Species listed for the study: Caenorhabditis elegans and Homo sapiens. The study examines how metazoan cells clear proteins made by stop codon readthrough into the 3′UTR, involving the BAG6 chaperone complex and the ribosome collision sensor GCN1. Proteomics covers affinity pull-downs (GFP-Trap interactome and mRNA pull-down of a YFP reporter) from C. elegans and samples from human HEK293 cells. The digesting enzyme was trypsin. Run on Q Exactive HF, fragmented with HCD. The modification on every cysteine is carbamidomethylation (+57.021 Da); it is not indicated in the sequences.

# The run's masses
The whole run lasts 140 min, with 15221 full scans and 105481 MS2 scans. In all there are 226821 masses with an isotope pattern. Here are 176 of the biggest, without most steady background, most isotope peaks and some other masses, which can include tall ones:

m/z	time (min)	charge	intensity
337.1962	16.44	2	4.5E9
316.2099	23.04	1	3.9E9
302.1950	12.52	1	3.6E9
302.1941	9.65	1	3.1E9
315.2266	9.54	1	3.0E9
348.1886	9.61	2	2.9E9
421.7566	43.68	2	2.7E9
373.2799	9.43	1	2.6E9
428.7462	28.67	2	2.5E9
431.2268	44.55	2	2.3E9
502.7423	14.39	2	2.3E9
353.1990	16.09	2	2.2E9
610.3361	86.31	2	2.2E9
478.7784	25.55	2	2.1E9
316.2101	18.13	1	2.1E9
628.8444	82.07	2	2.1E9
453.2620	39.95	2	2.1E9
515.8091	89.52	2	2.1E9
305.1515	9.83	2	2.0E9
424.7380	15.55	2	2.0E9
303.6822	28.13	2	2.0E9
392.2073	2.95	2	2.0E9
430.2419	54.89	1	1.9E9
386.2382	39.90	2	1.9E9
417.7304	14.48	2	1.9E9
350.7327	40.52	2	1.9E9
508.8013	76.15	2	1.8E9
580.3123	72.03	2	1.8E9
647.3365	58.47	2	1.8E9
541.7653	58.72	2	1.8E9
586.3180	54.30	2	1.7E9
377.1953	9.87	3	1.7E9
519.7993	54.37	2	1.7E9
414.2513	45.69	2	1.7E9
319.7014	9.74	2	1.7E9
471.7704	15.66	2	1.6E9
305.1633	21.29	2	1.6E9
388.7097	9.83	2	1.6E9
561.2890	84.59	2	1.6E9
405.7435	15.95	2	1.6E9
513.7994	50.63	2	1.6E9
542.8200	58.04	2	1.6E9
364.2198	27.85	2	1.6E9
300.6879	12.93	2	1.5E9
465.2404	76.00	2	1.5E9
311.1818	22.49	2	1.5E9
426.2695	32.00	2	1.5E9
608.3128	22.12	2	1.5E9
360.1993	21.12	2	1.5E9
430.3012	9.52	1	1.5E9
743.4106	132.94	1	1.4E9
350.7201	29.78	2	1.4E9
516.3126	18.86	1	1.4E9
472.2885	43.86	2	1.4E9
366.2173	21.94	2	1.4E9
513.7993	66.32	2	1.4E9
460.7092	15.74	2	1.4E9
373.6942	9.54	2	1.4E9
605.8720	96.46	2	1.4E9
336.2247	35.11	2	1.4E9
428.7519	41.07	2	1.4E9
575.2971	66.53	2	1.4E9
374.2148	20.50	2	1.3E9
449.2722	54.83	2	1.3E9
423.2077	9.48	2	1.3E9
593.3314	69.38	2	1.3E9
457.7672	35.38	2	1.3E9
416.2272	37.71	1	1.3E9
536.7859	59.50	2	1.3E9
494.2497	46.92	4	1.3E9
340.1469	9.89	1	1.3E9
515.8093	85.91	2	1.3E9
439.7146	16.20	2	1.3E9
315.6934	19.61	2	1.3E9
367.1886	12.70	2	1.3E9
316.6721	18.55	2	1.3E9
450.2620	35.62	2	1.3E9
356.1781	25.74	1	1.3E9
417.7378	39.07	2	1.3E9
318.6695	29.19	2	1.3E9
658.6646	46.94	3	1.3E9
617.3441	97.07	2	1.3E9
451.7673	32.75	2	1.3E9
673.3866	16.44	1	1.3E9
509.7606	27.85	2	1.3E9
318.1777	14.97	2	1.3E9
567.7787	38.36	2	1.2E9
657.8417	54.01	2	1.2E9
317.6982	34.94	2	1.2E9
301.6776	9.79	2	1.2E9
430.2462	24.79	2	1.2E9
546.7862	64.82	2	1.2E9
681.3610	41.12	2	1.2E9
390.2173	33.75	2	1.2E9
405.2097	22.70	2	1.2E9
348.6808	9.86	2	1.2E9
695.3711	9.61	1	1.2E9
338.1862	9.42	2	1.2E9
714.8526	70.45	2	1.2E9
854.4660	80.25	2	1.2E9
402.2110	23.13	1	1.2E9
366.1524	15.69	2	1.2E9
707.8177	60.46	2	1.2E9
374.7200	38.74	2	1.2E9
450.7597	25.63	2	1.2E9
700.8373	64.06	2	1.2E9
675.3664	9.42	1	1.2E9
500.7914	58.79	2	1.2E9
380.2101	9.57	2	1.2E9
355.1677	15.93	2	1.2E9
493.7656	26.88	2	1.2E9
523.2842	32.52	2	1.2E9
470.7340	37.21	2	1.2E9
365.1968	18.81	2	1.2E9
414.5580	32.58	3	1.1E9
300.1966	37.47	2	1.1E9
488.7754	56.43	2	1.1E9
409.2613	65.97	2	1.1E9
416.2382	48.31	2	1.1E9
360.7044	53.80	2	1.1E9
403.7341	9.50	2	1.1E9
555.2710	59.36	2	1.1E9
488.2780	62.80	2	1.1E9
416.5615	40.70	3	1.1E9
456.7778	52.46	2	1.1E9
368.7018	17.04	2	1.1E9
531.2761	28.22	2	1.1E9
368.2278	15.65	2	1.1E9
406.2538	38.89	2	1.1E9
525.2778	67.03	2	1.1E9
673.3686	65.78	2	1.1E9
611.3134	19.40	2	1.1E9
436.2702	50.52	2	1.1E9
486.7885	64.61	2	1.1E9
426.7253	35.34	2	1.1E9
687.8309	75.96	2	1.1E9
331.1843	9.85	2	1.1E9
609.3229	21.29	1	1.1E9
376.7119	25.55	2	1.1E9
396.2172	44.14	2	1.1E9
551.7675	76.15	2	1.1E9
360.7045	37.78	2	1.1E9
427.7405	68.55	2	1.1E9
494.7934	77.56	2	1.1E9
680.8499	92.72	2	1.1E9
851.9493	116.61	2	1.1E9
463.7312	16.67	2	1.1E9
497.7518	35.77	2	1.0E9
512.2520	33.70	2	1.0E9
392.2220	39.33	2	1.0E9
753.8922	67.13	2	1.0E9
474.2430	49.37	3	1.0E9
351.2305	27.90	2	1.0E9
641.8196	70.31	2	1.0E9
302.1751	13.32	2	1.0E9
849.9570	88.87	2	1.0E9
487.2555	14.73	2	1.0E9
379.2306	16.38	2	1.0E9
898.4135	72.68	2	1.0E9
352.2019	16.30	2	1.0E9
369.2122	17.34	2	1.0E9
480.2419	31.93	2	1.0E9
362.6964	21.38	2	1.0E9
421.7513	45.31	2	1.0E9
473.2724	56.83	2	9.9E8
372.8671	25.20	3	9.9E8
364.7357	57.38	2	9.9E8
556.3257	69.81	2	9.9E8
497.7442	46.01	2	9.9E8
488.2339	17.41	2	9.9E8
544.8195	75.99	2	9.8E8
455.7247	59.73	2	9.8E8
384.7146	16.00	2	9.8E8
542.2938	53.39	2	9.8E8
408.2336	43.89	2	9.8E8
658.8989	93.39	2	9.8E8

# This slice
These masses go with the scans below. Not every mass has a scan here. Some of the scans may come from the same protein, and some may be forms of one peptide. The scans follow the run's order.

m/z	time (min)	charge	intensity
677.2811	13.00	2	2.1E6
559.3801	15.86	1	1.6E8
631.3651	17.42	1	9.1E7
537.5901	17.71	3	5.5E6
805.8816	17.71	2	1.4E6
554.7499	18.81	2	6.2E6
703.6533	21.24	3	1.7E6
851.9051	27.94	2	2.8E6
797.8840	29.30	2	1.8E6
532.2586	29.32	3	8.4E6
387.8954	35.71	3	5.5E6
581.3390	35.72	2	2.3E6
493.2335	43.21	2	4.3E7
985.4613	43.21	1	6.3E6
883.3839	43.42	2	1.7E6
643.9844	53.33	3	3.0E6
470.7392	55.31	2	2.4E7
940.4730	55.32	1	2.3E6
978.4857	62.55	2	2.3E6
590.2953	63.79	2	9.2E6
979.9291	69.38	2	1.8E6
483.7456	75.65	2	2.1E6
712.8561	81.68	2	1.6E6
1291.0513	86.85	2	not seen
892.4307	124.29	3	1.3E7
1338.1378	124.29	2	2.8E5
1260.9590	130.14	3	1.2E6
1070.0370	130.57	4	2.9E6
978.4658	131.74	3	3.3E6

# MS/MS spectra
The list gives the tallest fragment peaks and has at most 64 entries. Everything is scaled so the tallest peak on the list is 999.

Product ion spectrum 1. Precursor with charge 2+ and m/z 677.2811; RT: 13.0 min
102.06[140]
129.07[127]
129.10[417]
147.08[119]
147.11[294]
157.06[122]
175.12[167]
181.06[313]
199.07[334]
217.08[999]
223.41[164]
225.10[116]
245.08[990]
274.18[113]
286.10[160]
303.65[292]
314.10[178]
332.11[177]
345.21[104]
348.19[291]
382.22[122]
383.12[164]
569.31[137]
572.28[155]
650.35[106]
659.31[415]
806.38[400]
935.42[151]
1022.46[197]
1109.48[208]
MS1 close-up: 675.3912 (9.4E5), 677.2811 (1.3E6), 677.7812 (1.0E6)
Assignment: DESSEFSSHSNK (99%)
Ions assigned: immonium E = 102.06, y(1)-H2O = 129.10, y(1) = 147.11, a(2) = 217.08, internal SH = 225.10, b(2) = 245.08, b(3)-H2O = 314.10, b(3) = 332.11, y(3) = 348.19, y(5) = 572.28, y(6) = 659.31, y(7) = 806.38, y(8) = 935.42, y(9) = 1022.46, y(10) = 1109.48

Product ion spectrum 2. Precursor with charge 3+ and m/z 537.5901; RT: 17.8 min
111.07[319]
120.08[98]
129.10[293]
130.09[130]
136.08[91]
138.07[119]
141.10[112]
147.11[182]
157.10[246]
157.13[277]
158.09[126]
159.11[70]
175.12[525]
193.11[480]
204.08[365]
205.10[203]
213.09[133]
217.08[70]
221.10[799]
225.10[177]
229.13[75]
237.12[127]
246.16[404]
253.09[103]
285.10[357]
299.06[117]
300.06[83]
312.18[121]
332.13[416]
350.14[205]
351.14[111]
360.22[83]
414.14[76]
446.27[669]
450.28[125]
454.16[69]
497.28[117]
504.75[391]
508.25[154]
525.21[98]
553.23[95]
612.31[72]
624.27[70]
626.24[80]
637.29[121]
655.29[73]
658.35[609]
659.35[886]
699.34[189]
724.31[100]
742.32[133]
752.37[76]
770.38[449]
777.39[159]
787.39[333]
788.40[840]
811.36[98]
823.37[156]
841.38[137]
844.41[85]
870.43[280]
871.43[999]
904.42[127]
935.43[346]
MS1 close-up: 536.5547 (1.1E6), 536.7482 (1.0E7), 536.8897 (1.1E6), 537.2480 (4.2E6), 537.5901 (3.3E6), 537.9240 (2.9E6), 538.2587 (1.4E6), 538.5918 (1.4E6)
Assignment: ALDHAM[Oxidation]SVASDHNVK (99%)
Ions assigned: y(1)-H2O = 129.10, y(1)-NH3 = 130.09, y(1) = 147.11, a(2) = 157.13, y(3) = 360.22, y(4) = 497.28, b(5) = 508.25, y(5) = 612.31, b(6) = 655.29, y(6) = 699.34, b(7)-H2O = 724.31, b(7) = 742.32, y(7)-H2O = 752.37, y(7) = 770.38, b(8)-CH4SO = 777.39, b(8)-H2O = 823.37, b(8) = 841.38
Probable second peptide in the scan: HM[Oxidation]EPDLSAR (2+, m/z 536.25): y(1) = 175.12, y(2) = 246.16, b(2) = 285.10, b(3) = 414.14, y(4) = 446.27, y(6) = 658.35, y(7) = 787.39

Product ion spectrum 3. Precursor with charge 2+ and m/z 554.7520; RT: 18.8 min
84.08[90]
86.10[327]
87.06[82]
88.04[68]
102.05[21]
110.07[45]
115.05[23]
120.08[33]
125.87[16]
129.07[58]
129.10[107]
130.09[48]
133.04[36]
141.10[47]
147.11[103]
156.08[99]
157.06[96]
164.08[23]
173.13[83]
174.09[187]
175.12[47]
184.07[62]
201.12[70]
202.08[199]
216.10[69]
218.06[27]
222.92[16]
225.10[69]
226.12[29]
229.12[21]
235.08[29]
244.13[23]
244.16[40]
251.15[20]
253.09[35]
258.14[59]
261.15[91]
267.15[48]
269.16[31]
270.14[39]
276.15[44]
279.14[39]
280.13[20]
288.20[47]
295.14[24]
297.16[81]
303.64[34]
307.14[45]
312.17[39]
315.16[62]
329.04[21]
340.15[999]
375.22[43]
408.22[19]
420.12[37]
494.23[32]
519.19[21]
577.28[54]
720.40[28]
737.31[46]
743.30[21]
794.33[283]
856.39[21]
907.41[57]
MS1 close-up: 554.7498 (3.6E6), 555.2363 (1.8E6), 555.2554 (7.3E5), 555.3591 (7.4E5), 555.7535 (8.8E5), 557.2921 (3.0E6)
Assignment: NSIGCSDVEK (99%)
Ions assigned: immonium K-NH3 = 84.08, immonium L/I = 86.10, a(1) = 87.06, immonium D = 88.04, immonium E = 102.05, y(1)-H2O = 129.10, y(1)-NH3 = 130.09, immonium C(cam) = 133.04, y(1) = 147.11, a(2) = 174.09, b(2)-H2O = 184.07, b(2) = 202.08, y(2)-H2O = 258.14, y(2) = 276.15, b(3)-H2O = 297.16, b(3) = 315.16, y(3) = 375.22, internal GCSD = 420.12, y(5) = 577.28, y(6) = 737.31, y(7) = 794.33, y(8) = 907.41

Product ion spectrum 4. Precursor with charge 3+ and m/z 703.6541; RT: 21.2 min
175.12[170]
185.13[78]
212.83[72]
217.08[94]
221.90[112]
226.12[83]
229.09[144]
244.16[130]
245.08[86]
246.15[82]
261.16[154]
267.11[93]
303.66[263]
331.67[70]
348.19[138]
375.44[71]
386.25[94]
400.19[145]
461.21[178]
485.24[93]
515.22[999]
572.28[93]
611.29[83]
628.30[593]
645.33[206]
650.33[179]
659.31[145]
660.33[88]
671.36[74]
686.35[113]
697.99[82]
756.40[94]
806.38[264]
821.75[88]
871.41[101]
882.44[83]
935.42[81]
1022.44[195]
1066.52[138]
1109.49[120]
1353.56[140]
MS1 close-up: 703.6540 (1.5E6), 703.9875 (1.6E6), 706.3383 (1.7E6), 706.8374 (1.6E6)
Against scan 1, this peptide measures about 755.39 Da heavier. Shared peaks include that scan's y(3), y(5), y(6), y(7), y(8), y(9) and y(10).
Assignment: RQDDIKDESSEFSSHSNK (99%)
Ions assigned: internal ES = 217.08, internal DE = 245.08, y(2) = 261.16, y(3) = 348.19, b(3) = 400.19, y(4) = 485.24, b(4) = 515.22, y(5) = 572.28, b(5) = 628.30, y(6) = 659.31, precursor-NH3 3+ = 697.99, b(6) = 756.40, y(7) = 806.38, b(7) = 871.41, y(8) = 935.42, y(9) = 1022.44, y(10) = 1109.49, y(12) = 1353.56

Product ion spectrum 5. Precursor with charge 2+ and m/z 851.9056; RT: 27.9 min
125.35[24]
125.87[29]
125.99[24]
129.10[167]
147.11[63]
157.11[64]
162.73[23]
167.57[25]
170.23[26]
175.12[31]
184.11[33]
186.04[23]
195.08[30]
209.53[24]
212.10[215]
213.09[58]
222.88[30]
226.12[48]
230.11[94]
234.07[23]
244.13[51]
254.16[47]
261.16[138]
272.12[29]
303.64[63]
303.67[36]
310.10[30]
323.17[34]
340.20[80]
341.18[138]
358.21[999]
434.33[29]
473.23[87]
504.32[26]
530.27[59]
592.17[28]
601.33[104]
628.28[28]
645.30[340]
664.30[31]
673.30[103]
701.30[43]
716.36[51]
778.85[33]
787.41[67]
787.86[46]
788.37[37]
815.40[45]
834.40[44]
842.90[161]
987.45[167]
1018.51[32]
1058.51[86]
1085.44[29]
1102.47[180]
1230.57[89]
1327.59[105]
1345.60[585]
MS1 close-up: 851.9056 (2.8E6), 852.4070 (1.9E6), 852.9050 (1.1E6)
Assignment: RPFEDGLGDDKDPNK (99%)
Ions assigned: y(1)-H2O = 129.10, y(1) = 147.11, internal PN-CO = 184.11, internal PN = 212.10, internal DP = 213.09, y(2)-NH3 = 244.13, b(2) = 254.16, y(2) = 261.16, y(3)-H2O = 340.20, y(3)-NH3 = 341.18, y(3) = 358.21, y(4) = 473.23, b(4) = 530.27, y(5) = 601.33, b(5) = 645.30, b(12)-H2O 2+ = 664.30, b(12) 2+ = 673.30, y(6) = 716.36, b(14) 2+ = 778.85, b(7) = 815.40, precursor-H2O 2+ = 842.90, b(9) = 987.45, y(10) = 1058.51, b(10)-NH3 = 1085.44, b(10) = 1102.47, b(11) = 1230.57, b(12)-H2O = 1327.59, b(12) = 1345.60

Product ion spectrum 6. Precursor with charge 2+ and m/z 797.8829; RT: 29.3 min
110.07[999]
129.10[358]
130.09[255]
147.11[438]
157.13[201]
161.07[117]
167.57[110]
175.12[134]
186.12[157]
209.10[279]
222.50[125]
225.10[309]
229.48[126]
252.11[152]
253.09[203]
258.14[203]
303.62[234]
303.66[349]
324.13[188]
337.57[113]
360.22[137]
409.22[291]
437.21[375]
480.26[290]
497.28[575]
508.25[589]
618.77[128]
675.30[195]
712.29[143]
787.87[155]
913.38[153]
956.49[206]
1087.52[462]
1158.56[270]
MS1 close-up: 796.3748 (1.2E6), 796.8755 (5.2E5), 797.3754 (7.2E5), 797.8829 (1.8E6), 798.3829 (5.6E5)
Against scan 2, this peptide measures about 16.00 Da lighter. Shared peaks include scan 2's b(5), y(1), y(3) and y(4).
Assignment: ALDHAMSVASDHNVK (99%)
Ions assigned: immonium H = 110.07, y(1)-H2O = 129.10, y(1)-NH3 = 130.09, y(1) = 147.11, a(2) = 157.13, internal HA = 209.10, internal DH-CO = 225.10, internal HN = 252.11, internal DH = 253.09, internal SVA = 258.14, internal DHA = 324.13, y(3) = 360.22, a(4) = 409.22, b(4) = 437.21, y(4)-NH3 = 480.26, y(4) = 497.28, b(5) = 508.25, b(13) 2+ = 675.30, y(9) = 956.49, y(10) = 1087.52, y(11) = 1158.56

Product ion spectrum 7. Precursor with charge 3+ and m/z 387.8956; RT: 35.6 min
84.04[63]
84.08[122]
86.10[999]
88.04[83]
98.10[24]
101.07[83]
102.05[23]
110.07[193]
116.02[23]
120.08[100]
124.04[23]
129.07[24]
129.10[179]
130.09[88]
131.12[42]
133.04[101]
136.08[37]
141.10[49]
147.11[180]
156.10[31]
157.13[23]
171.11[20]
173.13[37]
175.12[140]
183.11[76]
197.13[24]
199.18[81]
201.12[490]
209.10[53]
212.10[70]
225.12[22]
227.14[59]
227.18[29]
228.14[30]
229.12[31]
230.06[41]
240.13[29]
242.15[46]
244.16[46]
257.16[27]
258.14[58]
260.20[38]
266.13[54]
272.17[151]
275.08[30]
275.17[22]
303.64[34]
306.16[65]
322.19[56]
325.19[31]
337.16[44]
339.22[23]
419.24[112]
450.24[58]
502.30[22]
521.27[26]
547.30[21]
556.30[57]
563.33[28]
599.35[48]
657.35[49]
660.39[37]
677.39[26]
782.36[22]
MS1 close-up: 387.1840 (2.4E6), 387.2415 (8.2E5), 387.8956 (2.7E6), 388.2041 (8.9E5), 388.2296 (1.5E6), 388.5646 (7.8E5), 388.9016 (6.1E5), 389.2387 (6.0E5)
Assignment: LAHQLPNLQK (99%)
Ions assigned: immonium Q-NH3 = 84.04, immonium K-NH3 = 84.08, immonium L/I = 86.10, immonium Q = 101.07, immonium H = 110.07, y(1)-H2O = 129.10, y(1)-NH3 = 130.09, y(1) = 147.11, a(2) = 157.13, y(2)-H2O = 257.16, y(2)-NH3 = 258.14, y(2) = 275.17, b(3) = 322.19, internal LPN = 325.19, internal AHQ = 337.16, b(4) = 450.24, y(4) = 502.30, b(5) = 563.33, y(5) = 599.35, b(6) = 660.39

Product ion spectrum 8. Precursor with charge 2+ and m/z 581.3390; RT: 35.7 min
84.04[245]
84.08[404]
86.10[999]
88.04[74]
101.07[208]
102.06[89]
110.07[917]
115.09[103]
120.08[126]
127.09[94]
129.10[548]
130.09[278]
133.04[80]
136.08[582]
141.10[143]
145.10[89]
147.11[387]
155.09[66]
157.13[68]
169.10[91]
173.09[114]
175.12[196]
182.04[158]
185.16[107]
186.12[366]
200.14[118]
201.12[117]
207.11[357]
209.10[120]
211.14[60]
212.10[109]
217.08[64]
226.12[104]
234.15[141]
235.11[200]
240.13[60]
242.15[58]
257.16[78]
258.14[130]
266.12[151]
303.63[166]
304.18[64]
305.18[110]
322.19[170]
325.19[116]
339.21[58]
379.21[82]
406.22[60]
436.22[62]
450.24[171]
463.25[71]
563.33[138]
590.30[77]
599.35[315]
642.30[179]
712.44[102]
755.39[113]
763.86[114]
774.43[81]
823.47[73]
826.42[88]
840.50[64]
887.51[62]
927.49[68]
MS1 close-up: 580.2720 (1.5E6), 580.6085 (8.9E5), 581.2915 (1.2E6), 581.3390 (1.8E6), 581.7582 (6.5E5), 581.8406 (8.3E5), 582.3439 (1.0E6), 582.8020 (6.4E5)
The same neutral mass as scan 7, in a different charge state and at about the same time. Recurring here: scan 7's b(3), b(4), b(5), y(1) and y(5).
Assignment: LAHQLPNLQK (99%)
Ions assigned: immonium Q-NH3 = 84.04, immonium K-NH3 = 84.08, immonium L/I = 86.10, immonium Q = 101.07, immonium H = 110.07, y(1)-H2O = 129.10, y(1)-NH3 = 130.09, y(1) = 147.11, a(2) = 157.13, y(2)-H2O = 257.16, y(2)-NH3 = 258.14, b(3)-H2O = 304.18, b(3) = 322.19, internal LPN = 325.19, b(7)-NH3 2+ = 379.21, b(4) = 450.24, b(5) = 563.33, y(5) = 599.35, y(6) = 712.44, b(7) = 774.43, y(7)-NH3 = 823.47, y(7) = 840.50, b(8) = 887.51

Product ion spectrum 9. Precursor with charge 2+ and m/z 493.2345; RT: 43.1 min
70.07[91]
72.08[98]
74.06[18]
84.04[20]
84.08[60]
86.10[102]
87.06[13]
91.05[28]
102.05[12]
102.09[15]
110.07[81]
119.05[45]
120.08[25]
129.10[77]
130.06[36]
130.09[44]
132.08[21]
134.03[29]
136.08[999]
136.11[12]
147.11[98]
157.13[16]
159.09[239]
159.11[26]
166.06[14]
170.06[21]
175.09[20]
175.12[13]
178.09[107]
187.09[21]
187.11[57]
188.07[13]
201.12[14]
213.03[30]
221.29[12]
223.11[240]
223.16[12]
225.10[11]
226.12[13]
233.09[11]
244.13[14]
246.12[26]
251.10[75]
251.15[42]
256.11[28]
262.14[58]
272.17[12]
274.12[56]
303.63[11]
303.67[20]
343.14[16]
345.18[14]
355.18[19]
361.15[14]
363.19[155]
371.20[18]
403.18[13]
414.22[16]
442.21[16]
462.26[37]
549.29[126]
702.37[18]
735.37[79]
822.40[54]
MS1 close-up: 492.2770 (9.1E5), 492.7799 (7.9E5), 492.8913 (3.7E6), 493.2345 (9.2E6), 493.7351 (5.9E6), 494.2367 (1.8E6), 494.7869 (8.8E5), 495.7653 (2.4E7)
Assignment: YSWSVTDK (99%)
Ions assigned: immonium V = 72.08, immonium T = 74.06, immonium K-NH3 = 84.08, y(1)-H2O = 129.10, y(1)-NH3 = 130.09, immonium Y = 136.08, y(1) = 147.11, immonium W = 159.09, internal SV-CO = 159.11, internal SV = 187.11, internal VT = 201.12, a(2) = 223.11, b(2)-H2O = 233.09, y(2)-H2O = 244.13, internal SW-CO = 246.12, b(2) = 251.10, internal SW-H2O = 256.11, y(2) = 262.14, internal SW = 274.12, internal SWS-H2O = 343.14, y(3)-H2O = 345.18, internal SWS = 361.15, y(3) = 363.19, internal SVTD = 403.18, y(4) = 462.26, y(5) = 549.29, y(6) = 735.37, y(7) = 822.40

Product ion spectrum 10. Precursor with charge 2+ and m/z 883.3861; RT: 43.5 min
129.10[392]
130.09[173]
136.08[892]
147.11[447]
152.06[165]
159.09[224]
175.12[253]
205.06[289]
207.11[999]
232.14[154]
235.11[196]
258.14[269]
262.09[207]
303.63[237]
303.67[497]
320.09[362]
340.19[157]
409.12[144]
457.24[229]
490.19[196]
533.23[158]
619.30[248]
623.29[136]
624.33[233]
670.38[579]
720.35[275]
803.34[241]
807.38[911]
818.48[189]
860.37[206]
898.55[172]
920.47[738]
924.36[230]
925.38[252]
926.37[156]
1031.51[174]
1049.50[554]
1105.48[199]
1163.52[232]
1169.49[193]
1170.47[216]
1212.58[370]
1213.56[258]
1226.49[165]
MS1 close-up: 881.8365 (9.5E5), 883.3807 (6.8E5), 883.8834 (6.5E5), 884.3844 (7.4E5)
Assignment: AYGDM[Oxidation]YELSTNTQEK (90%)
Ions assigned: y(1)-H2O = 129.10, y(1)-NH3 = 130.09, immonium Y = 136.08, y(1) = 147.11, a(2) = 207.11, b(2) = 235.11, y(2)-H2O = 258.14, internal GDM[Oxidation] = 320.09, b(5)-CH4SO = 490.19, y(5) = 619.30, y(6) = 720.35, y(7) = 807.38, y(8) = 920.47, y(9)-H2O = 1031.51, y(9) = 1049.50, y(10) = 1212.58

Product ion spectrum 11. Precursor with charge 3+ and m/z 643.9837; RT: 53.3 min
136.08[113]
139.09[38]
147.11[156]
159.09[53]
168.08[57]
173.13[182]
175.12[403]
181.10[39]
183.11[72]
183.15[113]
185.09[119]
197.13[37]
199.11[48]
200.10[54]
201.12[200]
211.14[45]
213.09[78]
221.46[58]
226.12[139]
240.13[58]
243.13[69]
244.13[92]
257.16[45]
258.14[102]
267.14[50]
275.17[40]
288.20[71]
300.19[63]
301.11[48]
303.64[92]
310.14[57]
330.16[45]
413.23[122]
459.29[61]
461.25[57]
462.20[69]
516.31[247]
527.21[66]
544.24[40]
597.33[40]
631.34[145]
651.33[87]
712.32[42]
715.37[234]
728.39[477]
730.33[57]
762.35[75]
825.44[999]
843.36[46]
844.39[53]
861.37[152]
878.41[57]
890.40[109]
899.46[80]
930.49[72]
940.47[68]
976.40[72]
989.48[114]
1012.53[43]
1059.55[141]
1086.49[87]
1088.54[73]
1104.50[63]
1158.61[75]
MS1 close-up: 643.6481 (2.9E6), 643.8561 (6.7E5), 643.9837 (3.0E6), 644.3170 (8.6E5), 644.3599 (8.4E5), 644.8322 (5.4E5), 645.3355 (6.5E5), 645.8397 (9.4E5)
Assignment: KDGENVSMKDPPDLLDR selected as M+1 (99%)
Ions assigned: y(1) = 175.12, internal DP-CO = 185.09, internal DP = 213.09, b(2)-H2O = 226.12, b(2) = 244.13, internal GEN = 301.11, internal DPP = 310.14, y(7) 2+ = 413.23, internal SMKD = 462.20, y(4) = 516.31, b(5)-NH3 = 527.21, b(5) = 544.24, y(5) = 631.34, internal PPDLLD = 651.33, b(7)-H2O = 712.32, y(6) = 728.39, b(7) = 730.33, y(7) = 825.44, b(8)-H2O = 843.36, b(8) = 861.37, y(8) = 940.47, b(9) = 989.48, b(10)-H2O = 1086.49, b(10) = 1104.50

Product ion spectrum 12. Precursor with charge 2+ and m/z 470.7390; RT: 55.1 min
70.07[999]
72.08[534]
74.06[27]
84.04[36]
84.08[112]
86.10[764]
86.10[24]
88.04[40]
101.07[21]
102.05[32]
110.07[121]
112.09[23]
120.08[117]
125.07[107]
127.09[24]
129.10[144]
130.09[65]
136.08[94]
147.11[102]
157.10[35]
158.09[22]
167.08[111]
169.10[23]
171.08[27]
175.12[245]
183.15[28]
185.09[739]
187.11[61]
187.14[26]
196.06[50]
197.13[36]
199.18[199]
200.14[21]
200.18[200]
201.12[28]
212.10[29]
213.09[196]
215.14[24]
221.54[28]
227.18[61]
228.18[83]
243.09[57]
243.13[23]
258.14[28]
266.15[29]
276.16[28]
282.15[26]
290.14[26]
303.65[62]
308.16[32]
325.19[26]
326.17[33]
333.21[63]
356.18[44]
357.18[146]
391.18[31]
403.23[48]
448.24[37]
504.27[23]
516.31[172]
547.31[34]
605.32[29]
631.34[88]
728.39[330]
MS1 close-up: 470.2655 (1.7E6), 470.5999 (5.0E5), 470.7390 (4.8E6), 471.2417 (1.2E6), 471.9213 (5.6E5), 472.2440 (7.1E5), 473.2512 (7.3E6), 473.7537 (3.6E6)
Assignment: DPPDLLDR (99%)
Ions assigned: immonium P = 70.07, immonium L/I = 86.10, a(1) = 88.04, immonium R-NH3 = 112.09, y(1)-NH3 = 158.09, y(1) = 175.12, a(2) = 185.09, internal LL-CO = 199.18, b(2) = 213.09, internal LL = 227.18, a(3) = 282.15, y(2) = 290.14, internal PDL = 326.17, y(3) = 403.23, y(4) = 516.31, y(5) = 631.34, y(6) = 728.39

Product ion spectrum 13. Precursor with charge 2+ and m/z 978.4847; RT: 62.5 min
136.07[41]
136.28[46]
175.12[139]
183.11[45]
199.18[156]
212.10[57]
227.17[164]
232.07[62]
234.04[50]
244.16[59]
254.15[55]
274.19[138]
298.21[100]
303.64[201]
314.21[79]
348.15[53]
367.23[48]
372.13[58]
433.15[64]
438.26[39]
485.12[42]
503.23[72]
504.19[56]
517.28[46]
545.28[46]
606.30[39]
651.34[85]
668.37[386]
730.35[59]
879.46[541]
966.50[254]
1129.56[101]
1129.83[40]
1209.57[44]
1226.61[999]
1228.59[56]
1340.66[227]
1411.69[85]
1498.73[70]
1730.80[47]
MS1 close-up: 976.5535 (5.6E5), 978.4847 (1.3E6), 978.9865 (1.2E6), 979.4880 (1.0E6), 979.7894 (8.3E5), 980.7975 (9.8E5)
Assignment: ILACSANPYSPNPPAEVR (99%)
Ions assigned: immonium Y = 136.07, y(1) = 175.12, a(2) = 199.18, internal NP = 212.10, b(2) = 227.17, internal AC = 232.07, y(2) = 274.19, b(3) = 298.21, internal PYS = 348.15, internal CSAN = 433.15, a(5) = 517.28, b(5) = 545.28, y(6)-NH3 = 651.34, y(6) = 668.37, b(7) = 730.35, y(8) = 879.46, y(9) = 966.50, y(10) = 1129.56, y(11)-NH3 = 1209.57, y(11) = 1226.61, y(12) = 1340.66, y(13) = 1411.69, y(14) = 1498.73

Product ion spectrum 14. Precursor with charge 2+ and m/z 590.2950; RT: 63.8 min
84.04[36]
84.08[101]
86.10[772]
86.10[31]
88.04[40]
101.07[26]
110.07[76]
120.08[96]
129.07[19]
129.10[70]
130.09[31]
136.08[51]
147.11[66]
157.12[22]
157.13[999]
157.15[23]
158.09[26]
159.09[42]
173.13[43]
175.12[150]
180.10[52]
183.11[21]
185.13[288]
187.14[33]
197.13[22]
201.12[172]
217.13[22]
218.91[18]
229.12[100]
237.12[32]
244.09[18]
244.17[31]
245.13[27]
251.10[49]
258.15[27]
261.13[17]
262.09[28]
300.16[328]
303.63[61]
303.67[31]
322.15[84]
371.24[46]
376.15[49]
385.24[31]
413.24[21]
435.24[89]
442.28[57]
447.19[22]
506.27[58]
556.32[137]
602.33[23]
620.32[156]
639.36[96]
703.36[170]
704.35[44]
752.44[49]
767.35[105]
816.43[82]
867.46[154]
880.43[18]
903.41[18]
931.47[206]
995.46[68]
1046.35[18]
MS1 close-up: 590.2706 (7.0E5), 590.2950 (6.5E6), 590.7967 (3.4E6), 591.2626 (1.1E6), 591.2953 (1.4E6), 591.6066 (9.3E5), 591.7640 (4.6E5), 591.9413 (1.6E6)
Assignment: AIDLM[Oxidation]NALM[Oxidation]R (99%)
Ions assigned: immonium L/I = 86.10, immonium D = 88.04, a(2) = 157.13, y(1)-NH3 = 158.09, y(1) = 175.12, b(2) = 185.13, internal ID-CO = 201.12, internal ID = 229.12, y(2)-CH4SO = 258.15, internal LM[Oxidation] = 261.13, internal M[Oxidation]N = 262.09, b(3) = 300.16, y(2) = 322.15, y(3)-CH4SO = 371.24, internal DLM[Oxidation] = 376.15, y(3) = 435.24, y(4)-CH4SO = 442.28, y(4) = 506.27, y(5)-CH4SO = 556.32, y(5) = 620.32, y(6)-CH4SO = 703.36, y(6) = 767.35, y(8)-CH4SO = 931.47, y(8) = 995.46

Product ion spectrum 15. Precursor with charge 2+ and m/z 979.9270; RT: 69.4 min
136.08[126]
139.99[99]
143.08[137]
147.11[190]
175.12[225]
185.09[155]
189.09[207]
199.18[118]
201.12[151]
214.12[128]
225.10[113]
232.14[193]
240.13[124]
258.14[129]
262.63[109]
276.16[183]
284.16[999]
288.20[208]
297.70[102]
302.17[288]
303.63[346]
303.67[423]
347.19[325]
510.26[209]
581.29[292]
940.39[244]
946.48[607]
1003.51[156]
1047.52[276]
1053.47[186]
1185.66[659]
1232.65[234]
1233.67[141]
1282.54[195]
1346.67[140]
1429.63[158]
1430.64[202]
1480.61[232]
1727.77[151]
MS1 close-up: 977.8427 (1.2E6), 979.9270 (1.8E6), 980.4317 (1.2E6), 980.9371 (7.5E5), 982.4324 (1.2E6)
Assignment: TSLIDM[Oxidation]NDIEDDAYAEK (99%)
Ions assigned: immonium Y = 136.08, y(1) = 147.11, b(2) = 189.09, y(2)-H2O = 258.14, y(2) = 276.16, b(3)-H2O = 284.16, b(3) = 302.17, y(3) = 347.19, y(4) = 510.26, y(5) = 581.29, y(8) = 940.39, y(9) = 1053.47, y(11) = 1282.54, y(13)-CH4SO = 1480.61

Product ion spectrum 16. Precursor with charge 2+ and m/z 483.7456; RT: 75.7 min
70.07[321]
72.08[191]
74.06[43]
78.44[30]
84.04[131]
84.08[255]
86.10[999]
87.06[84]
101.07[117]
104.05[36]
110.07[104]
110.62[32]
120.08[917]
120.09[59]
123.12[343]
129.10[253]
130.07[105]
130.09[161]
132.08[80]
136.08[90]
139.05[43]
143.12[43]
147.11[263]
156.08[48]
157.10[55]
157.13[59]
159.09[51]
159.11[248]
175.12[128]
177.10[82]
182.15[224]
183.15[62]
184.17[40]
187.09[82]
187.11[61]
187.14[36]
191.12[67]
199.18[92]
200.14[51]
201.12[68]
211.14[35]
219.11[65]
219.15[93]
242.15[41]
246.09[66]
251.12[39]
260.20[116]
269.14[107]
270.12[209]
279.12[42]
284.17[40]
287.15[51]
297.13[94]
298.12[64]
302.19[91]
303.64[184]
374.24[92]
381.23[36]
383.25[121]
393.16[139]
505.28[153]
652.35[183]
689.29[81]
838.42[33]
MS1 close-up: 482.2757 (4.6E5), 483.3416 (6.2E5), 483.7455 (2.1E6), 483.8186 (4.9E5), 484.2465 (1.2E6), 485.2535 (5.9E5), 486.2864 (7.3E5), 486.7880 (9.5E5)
Assignment: QWFMNLK (99%)
Ions assigned: immonium Q-NH3 = 84.04, immonium K-NH3 = 84.08, immonium L/I = 86.10, immonium N = 87.06, a(1) = 101.07, immonium M = 104.05, immonium F = 120.08, y(1)-H2O = 129.10, y(1)-NH3 = 130.09, y(1) = 147.11, immonium W = 159.09, internal MN = 246.09, internal FM-CO = 251.12, y(2) = 260.20, internal FM = 279.12, a(2) = 287.15, b(2)-H2O = 297.13, b(2)-NH3 = 298.12, y(3) = 374.24, internal FMN = 393.16, y(4) = 505.28, y(5) = 652.35, b(5)-H2O = 689.29

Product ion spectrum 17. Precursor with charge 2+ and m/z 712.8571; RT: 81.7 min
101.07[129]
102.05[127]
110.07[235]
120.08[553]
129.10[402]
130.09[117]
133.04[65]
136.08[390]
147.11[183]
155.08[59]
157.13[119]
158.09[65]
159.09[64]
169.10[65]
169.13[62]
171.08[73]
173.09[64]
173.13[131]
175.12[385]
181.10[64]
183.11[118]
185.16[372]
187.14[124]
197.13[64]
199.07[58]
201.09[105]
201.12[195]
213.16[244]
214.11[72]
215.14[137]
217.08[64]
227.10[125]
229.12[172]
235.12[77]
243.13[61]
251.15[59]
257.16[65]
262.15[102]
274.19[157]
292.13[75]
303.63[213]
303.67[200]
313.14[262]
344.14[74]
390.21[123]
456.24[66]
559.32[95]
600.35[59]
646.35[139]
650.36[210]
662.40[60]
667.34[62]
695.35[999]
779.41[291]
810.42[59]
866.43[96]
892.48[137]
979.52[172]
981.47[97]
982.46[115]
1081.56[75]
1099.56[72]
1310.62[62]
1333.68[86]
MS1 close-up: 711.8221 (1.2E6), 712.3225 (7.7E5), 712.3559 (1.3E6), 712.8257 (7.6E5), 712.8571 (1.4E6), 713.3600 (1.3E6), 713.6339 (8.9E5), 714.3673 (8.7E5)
Assignment: LDDTSLEFLQSR selected as M+1 (99%)
Ions assigned: immonium Q = 101.07, immonium E = 102.05, immonium F = 120.08, y(1)-NH3 = 158.09, y(1) = 175.12, a(2) = 201.12, b(2) = 229.12, y(2) = 262.15, b(3) = 344.14, y(3) = 390.21, y(5) = 650.36, y(6) = 779.41, y(7) = 892.48, y(8) = 979.52, y(11) = 1310.62

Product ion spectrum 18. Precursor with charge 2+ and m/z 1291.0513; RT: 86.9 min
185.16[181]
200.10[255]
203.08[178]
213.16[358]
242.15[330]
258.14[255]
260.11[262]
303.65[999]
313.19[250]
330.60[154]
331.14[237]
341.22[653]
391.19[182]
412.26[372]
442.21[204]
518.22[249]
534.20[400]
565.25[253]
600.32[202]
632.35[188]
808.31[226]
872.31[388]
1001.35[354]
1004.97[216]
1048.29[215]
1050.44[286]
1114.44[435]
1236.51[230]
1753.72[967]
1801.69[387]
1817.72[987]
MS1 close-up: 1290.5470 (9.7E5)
Assignment: VLQAMGYPTGFDADIECM[Oxidation]SSDEK selected as M+1 (90%)
Ions assigned: a(2) = 185.16, internal QA = 200.10, internal AM = 203.08, b(2) = 213.16, internal LQ = 242.15, y(2)-H2O = 258.14, internal AMG = 260.11, internal LQA = 313.19, b(3) = 341.22, b(4) = 412.26, internal PTGFD = 518.22, y(5) = 565.25, b(6) = 600.32, y(7)-CH4SO = 808.31, y(7) = 872.31, y(8) = 1001.35, y(9) = 1114.44, y(11)-CH4SO = 1236.51, y(16)-CH4SO = 1753.72, y(16) = 1817.72

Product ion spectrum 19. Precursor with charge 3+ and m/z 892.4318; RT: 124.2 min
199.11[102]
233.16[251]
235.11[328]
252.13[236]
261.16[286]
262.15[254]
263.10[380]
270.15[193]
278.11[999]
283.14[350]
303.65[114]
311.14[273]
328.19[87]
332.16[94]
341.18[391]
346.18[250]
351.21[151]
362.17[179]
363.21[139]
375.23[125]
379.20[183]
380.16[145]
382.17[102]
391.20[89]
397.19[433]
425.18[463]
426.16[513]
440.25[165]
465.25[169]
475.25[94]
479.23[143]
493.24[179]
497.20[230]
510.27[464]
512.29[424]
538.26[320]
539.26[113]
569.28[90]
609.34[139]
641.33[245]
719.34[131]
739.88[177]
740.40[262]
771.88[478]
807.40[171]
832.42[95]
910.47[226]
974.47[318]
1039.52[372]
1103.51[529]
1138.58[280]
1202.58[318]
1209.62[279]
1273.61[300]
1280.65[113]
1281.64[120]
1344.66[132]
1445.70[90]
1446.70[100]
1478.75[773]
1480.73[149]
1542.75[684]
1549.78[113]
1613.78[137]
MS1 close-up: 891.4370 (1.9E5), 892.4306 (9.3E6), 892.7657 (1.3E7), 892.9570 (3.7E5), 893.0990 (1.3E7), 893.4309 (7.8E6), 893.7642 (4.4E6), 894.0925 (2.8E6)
Assignment: GGYFLVDFYAPTAAVESM[Oxidation]VEHLSR (99%)
Ions assigned: internal APT-H2O = 252.13, y(2) = 262.15, internal APT = 270.15, b(3) = 278.11, internal LVD = 328.19, internal YAP = 332.16, internal APTA = 341.18, internal VDF = 362.17, y(3) = 375.23, internal FYA = 382.17, a(4) = 397.19, b(4) = 425.18, internal DFY = 426.16, internal PTAAV = 440.25, internal FLVD = 475.25, y(8)-NH3 2+ = 479.23, a(5) = 510.27, y(4) = 512.29, b(5) = 538.26, y(5) = 641.33, y(14)-CH4SO 2+ = 739.88, y(6) = 740.40, y(14) 2+ = 771.88, y(15) 2+ = 807.40, y(8)-CH4SO = 910.47, y(8) = 974.47, y(9)-CH4SO = 1039.52, y(9) = 1103.51, y(10)-CH4SO = 1138.58, y(10) = 1202.58, y(11)-CH4SO = 1209.62, y(11) = 1273.61, y(12)-CH4SO = 1280.65, y(12) = 1344.66, y(13) = 1445.70, y(13) iso1 = 1446.70, y(14)-CH4SO = 1478.75, y(14) = 1542.75, y(15) = 1613.78

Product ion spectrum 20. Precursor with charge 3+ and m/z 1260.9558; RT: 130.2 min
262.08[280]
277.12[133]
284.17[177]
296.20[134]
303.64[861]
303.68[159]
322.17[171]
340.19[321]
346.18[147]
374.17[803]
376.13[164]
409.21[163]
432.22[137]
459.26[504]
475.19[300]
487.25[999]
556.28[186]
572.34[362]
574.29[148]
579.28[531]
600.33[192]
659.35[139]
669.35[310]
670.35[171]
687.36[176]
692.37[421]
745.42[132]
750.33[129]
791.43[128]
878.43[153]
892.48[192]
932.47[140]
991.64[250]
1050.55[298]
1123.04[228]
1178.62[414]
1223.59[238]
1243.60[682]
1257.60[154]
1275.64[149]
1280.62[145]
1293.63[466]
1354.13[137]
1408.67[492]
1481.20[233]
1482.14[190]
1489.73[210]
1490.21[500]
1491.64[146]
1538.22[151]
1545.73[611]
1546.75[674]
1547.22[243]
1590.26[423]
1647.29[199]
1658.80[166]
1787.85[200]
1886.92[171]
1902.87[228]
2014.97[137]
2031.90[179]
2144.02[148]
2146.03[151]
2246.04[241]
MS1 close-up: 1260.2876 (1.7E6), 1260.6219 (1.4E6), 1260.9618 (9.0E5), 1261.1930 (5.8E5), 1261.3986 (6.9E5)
Assignment: LPEFLSLGNTFN[Deamidated]SITLQDEIHDDQGTTVIFQER selected as M+2 (50%); else LPEFLSLGNTFNSITLQ[Deamidated]DEIHDDQGTTVIFQER selected as M+2 (35%)
Ions assigned (best match): internal EF = 277.12, b(3)-H2O = 322.17, b(3) = 340.19, internal PEF = 374.17, y(3) = 432.22, a(4) = 459.26, b(4) = 487.25, a(5) = 572.34, internal PEFLS = 574.29, y(4) = 579.28, b(5) = 600.33, b(6)-H2O = 669.35, b(6) = 687.36, y(5) = 692.37, y(6) = 791.43, y(7) = 892.48, y(9) = 1050.55, y(19) 2+ = 1123.04, y(10) = 1178.62, b(22) 2+ = 1243.60, y(11)-H2O = 1275.64, y(22) 2+ = 1280.62, y(11) = 1293.63, y(23) 2+ = 1354.13, y(12) = 1408.67, y(26)-H2O 2+ = 1481.20, y(26) 2+ = 1490.21, y(27)-NH3 2+ = 1538.22, y(13) = 1545.73, y(27) 2+ = 1546.75, y(28) 2+ = 1590.26, y(14) = 1658.80, y(15) = 1787.85, y(16) = 1902.87, y(18) = 2144.02

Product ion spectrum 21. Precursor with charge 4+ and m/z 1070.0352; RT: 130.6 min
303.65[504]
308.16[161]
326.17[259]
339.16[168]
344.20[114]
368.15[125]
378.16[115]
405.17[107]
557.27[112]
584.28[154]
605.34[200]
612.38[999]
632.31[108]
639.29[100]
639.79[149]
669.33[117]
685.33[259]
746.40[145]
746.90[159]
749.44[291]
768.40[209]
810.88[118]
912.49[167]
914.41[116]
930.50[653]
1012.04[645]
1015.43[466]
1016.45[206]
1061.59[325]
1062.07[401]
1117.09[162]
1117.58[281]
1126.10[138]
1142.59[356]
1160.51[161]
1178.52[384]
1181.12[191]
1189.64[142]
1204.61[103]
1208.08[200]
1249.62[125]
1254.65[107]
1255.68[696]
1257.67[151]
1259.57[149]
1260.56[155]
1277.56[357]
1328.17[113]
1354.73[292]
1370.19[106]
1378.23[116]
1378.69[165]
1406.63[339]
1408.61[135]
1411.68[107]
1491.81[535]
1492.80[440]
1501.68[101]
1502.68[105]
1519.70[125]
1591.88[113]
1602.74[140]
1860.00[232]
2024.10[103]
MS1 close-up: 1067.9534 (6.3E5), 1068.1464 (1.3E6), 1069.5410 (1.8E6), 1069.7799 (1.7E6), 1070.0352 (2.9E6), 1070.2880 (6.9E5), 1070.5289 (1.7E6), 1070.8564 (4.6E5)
Assignment: TPPNFQSQDYVELTFEQQ[Deamidated]VYPTAVHVLETYHPGAVIR selected as M+2 (55%); else TPPNFQSQDYVELTFEQQVYPTAVHVLETYHPGAVIR selected as M+3 (20%); else TPPNFQSQDYVELTFEQ[Deamidated]QVYPTAVHVLETYHPGAVIR selected as M+2 (10%)
A deamidated peptide is hard to tell from a heavier isotope of the unmodified one.
Ions assigned (best match): internal DYV = 378.16, internal FEQ = 405.17, b(5) = 557.27, internal PPNFQ = 584.28, internal PTAVHV = 605.34, y(6) = 612.38, b(6) = 685.33, y(13) 2+ = 746.40, y(13) 2+ iso1 = 746.90, y(7) = 749.44, y(8) = 912.49, y(17) 2+ = 930.50, y(18) 2+ = 1012.04, b(9) = 1015.43, y(19) 2+ = 1061.59, y(20)-H2O 2+ = 1117.09, y(20)-NH3 2+ = 1117.58, y(20) 2+ = 1126.10, y(10) = 1142.59, b(10)-H2O = 1160.51, b(10) = 1178.52, y(21)-H2O 2+ = 1181.12, y(22) 2+ = 1254.65, y(11) = 1255.68, b(11)-H2O = 1259.57, b(11)-NH3 = 1260.56, b(11) = 1277.56, y(23) 2+ = 1328.17, y(12) = 1354.73, y(24)-NH3 2+ = 1370.19, y(24) 2+ = 1378.69, b(12) = 1406.63, y(13) = 1491.81, b(13)-H2O = 1501.68, b(13)-NH3 = 1502.68, b(13) = 1519.70, b(14)-H2O = 1602.74, y(17) = 1860.00

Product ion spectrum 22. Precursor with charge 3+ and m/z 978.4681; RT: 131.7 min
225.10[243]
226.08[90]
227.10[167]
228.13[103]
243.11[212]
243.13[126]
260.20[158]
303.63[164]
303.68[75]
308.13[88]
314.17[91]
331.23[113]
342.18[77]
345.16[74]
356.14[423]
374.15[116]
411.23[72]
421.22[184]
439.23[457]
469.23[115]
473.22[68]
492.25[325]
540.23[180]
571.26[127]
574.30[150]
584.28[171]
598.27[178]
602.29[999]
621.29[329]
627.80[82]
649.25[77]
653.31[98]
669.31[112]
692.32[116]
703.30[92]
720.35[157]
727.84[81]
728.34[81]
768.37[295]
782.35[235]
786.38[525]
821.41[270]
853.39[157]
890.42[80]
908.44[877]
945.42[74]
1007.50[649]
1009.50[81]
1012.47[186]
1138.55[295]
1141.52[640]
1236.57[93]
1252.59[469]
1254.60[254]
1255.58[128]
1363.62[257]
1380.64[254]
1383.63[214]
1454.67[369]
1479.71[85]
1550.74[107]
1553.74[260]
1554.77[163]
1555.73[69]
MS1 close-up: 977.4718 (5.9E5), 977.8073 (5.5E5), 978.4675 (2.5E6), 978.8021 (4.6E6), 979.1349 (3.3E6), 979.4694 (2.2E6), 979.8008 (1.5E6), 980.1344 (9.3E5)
Assignment: unidentified

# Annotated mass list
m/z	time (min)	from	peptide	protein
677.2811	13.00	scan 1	DESSEFSSHSNK	PAXBP1
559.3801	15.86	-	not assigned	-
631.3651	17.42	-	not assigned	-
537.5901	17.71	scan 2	ALDHAM[Oxidation]SVASDHNVK	PAXBP1
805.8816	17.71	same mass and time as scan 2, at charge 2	ALDHAM[Oxidation]SVASDHNVK	PAXBP1
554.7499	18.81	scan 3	NSIGCSDVEK	PAXBP1
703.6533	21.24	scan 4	RQDDIKDESSEFSSHSNK	PAXBP1
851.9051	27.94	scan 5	RPFEDGLGDDKDPNK	STRBP
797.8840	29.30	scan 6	ALDHAMSVASDHNVK	PAXBP1
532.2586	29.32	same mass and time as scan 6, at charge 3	ALDHAMSVASDHNVK	PAXBP1
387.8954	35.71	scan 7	LAHQLPNLQK	FBXL4
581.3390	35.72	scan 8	LAHQLPNLQK	FBXL4
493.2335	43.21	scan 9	YSWSVTDK	STRBP
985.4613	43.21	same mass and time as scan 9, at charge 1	YSWSVTDK	STRBP
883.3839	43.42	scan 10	AYGDM[Oxidation]YELSTNTQEK	RMDN2
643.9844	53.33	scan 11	KDGENVSMKDPPDLLDR selected as M+1	STRBP
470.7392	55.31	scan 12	DPPDLLDR	STRBP
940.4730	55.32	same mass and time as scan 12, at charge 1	DPPDLLDR	STRBP
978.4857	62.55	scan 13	ILACSANPYSPNPPAEVR	FBXL4
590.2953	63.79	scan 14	AIDLM[Oxidation]NALM[Oxidation]R	STRBP
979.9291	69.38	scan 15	TSLIDM[Oxidation]NDIEDDAYAEK	FBXL4
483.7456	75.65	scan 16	QWFMNLK	PAXBP1
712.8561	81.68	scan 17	LDDTSLEFLQSR selected as M+1	FBXL4
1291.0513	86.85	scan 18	VLQAMGYPTGFDADIECM[Oxidation]SSDEK selected as M+1	STRBP
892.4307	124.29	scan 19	GGYFLVDFYAPTAAVESM[Oxidation]VEHLSR	MRPS6
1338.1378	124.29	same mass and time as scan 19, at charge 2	GGYFLVDFYAPTAAVESM[Oxidation]VEHLSR	MRPS6
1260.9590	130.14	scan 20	LPEFLSLGNTFN[Deamidated]SITLQDEIHDDQGTTVIFQER selected as M+2 (uncertain)	RMDN2
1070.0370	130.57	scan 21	TPPNFQSQDYVELTFEQQ[Deamidated]VYPTAVHVLETYHPGAVIR selected as M+2 (uncertain)	FBXL4
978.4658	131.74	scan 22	not assigned	-

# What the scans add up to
- Scans 1, 2, 3, 4, 6 and 16: 5 peptides of PAX3- and PAX7-binding protein 1 (PAXBP1, Q9Y5B6, Homo sapiens). These scans cover residues 487-504, 835-841, 866-875 and 894-908 of its 917 residues.
- Scans 5, 9, 11, 12, 14 and 18: 6 peptides of Spermatid perinuclear RNA-binding protein (STRBP, Q96SI9, Homo sapiens). These scans cover residues 176-192, 340-347, 357-371, 385-394 and 447-469 of its 672 residues.
- Scans 7, 8, 13, 15, 17 and 21: 5 peptides of F-box/LRR-repeat protein 4 (FBXL4, Q9UKA2, Homo sapiens). These scans cover residues 117-171, 238-254, 332-343 and 528-537 of its 621 residues.
- Scans 10 and 20: 2 peptides of Regulator of microtubule dynamics protein 2 (RMDN2, Q96LZ7, Homo sapiens). These scans cover residues 39-71 and 223-237 of its 410 residues.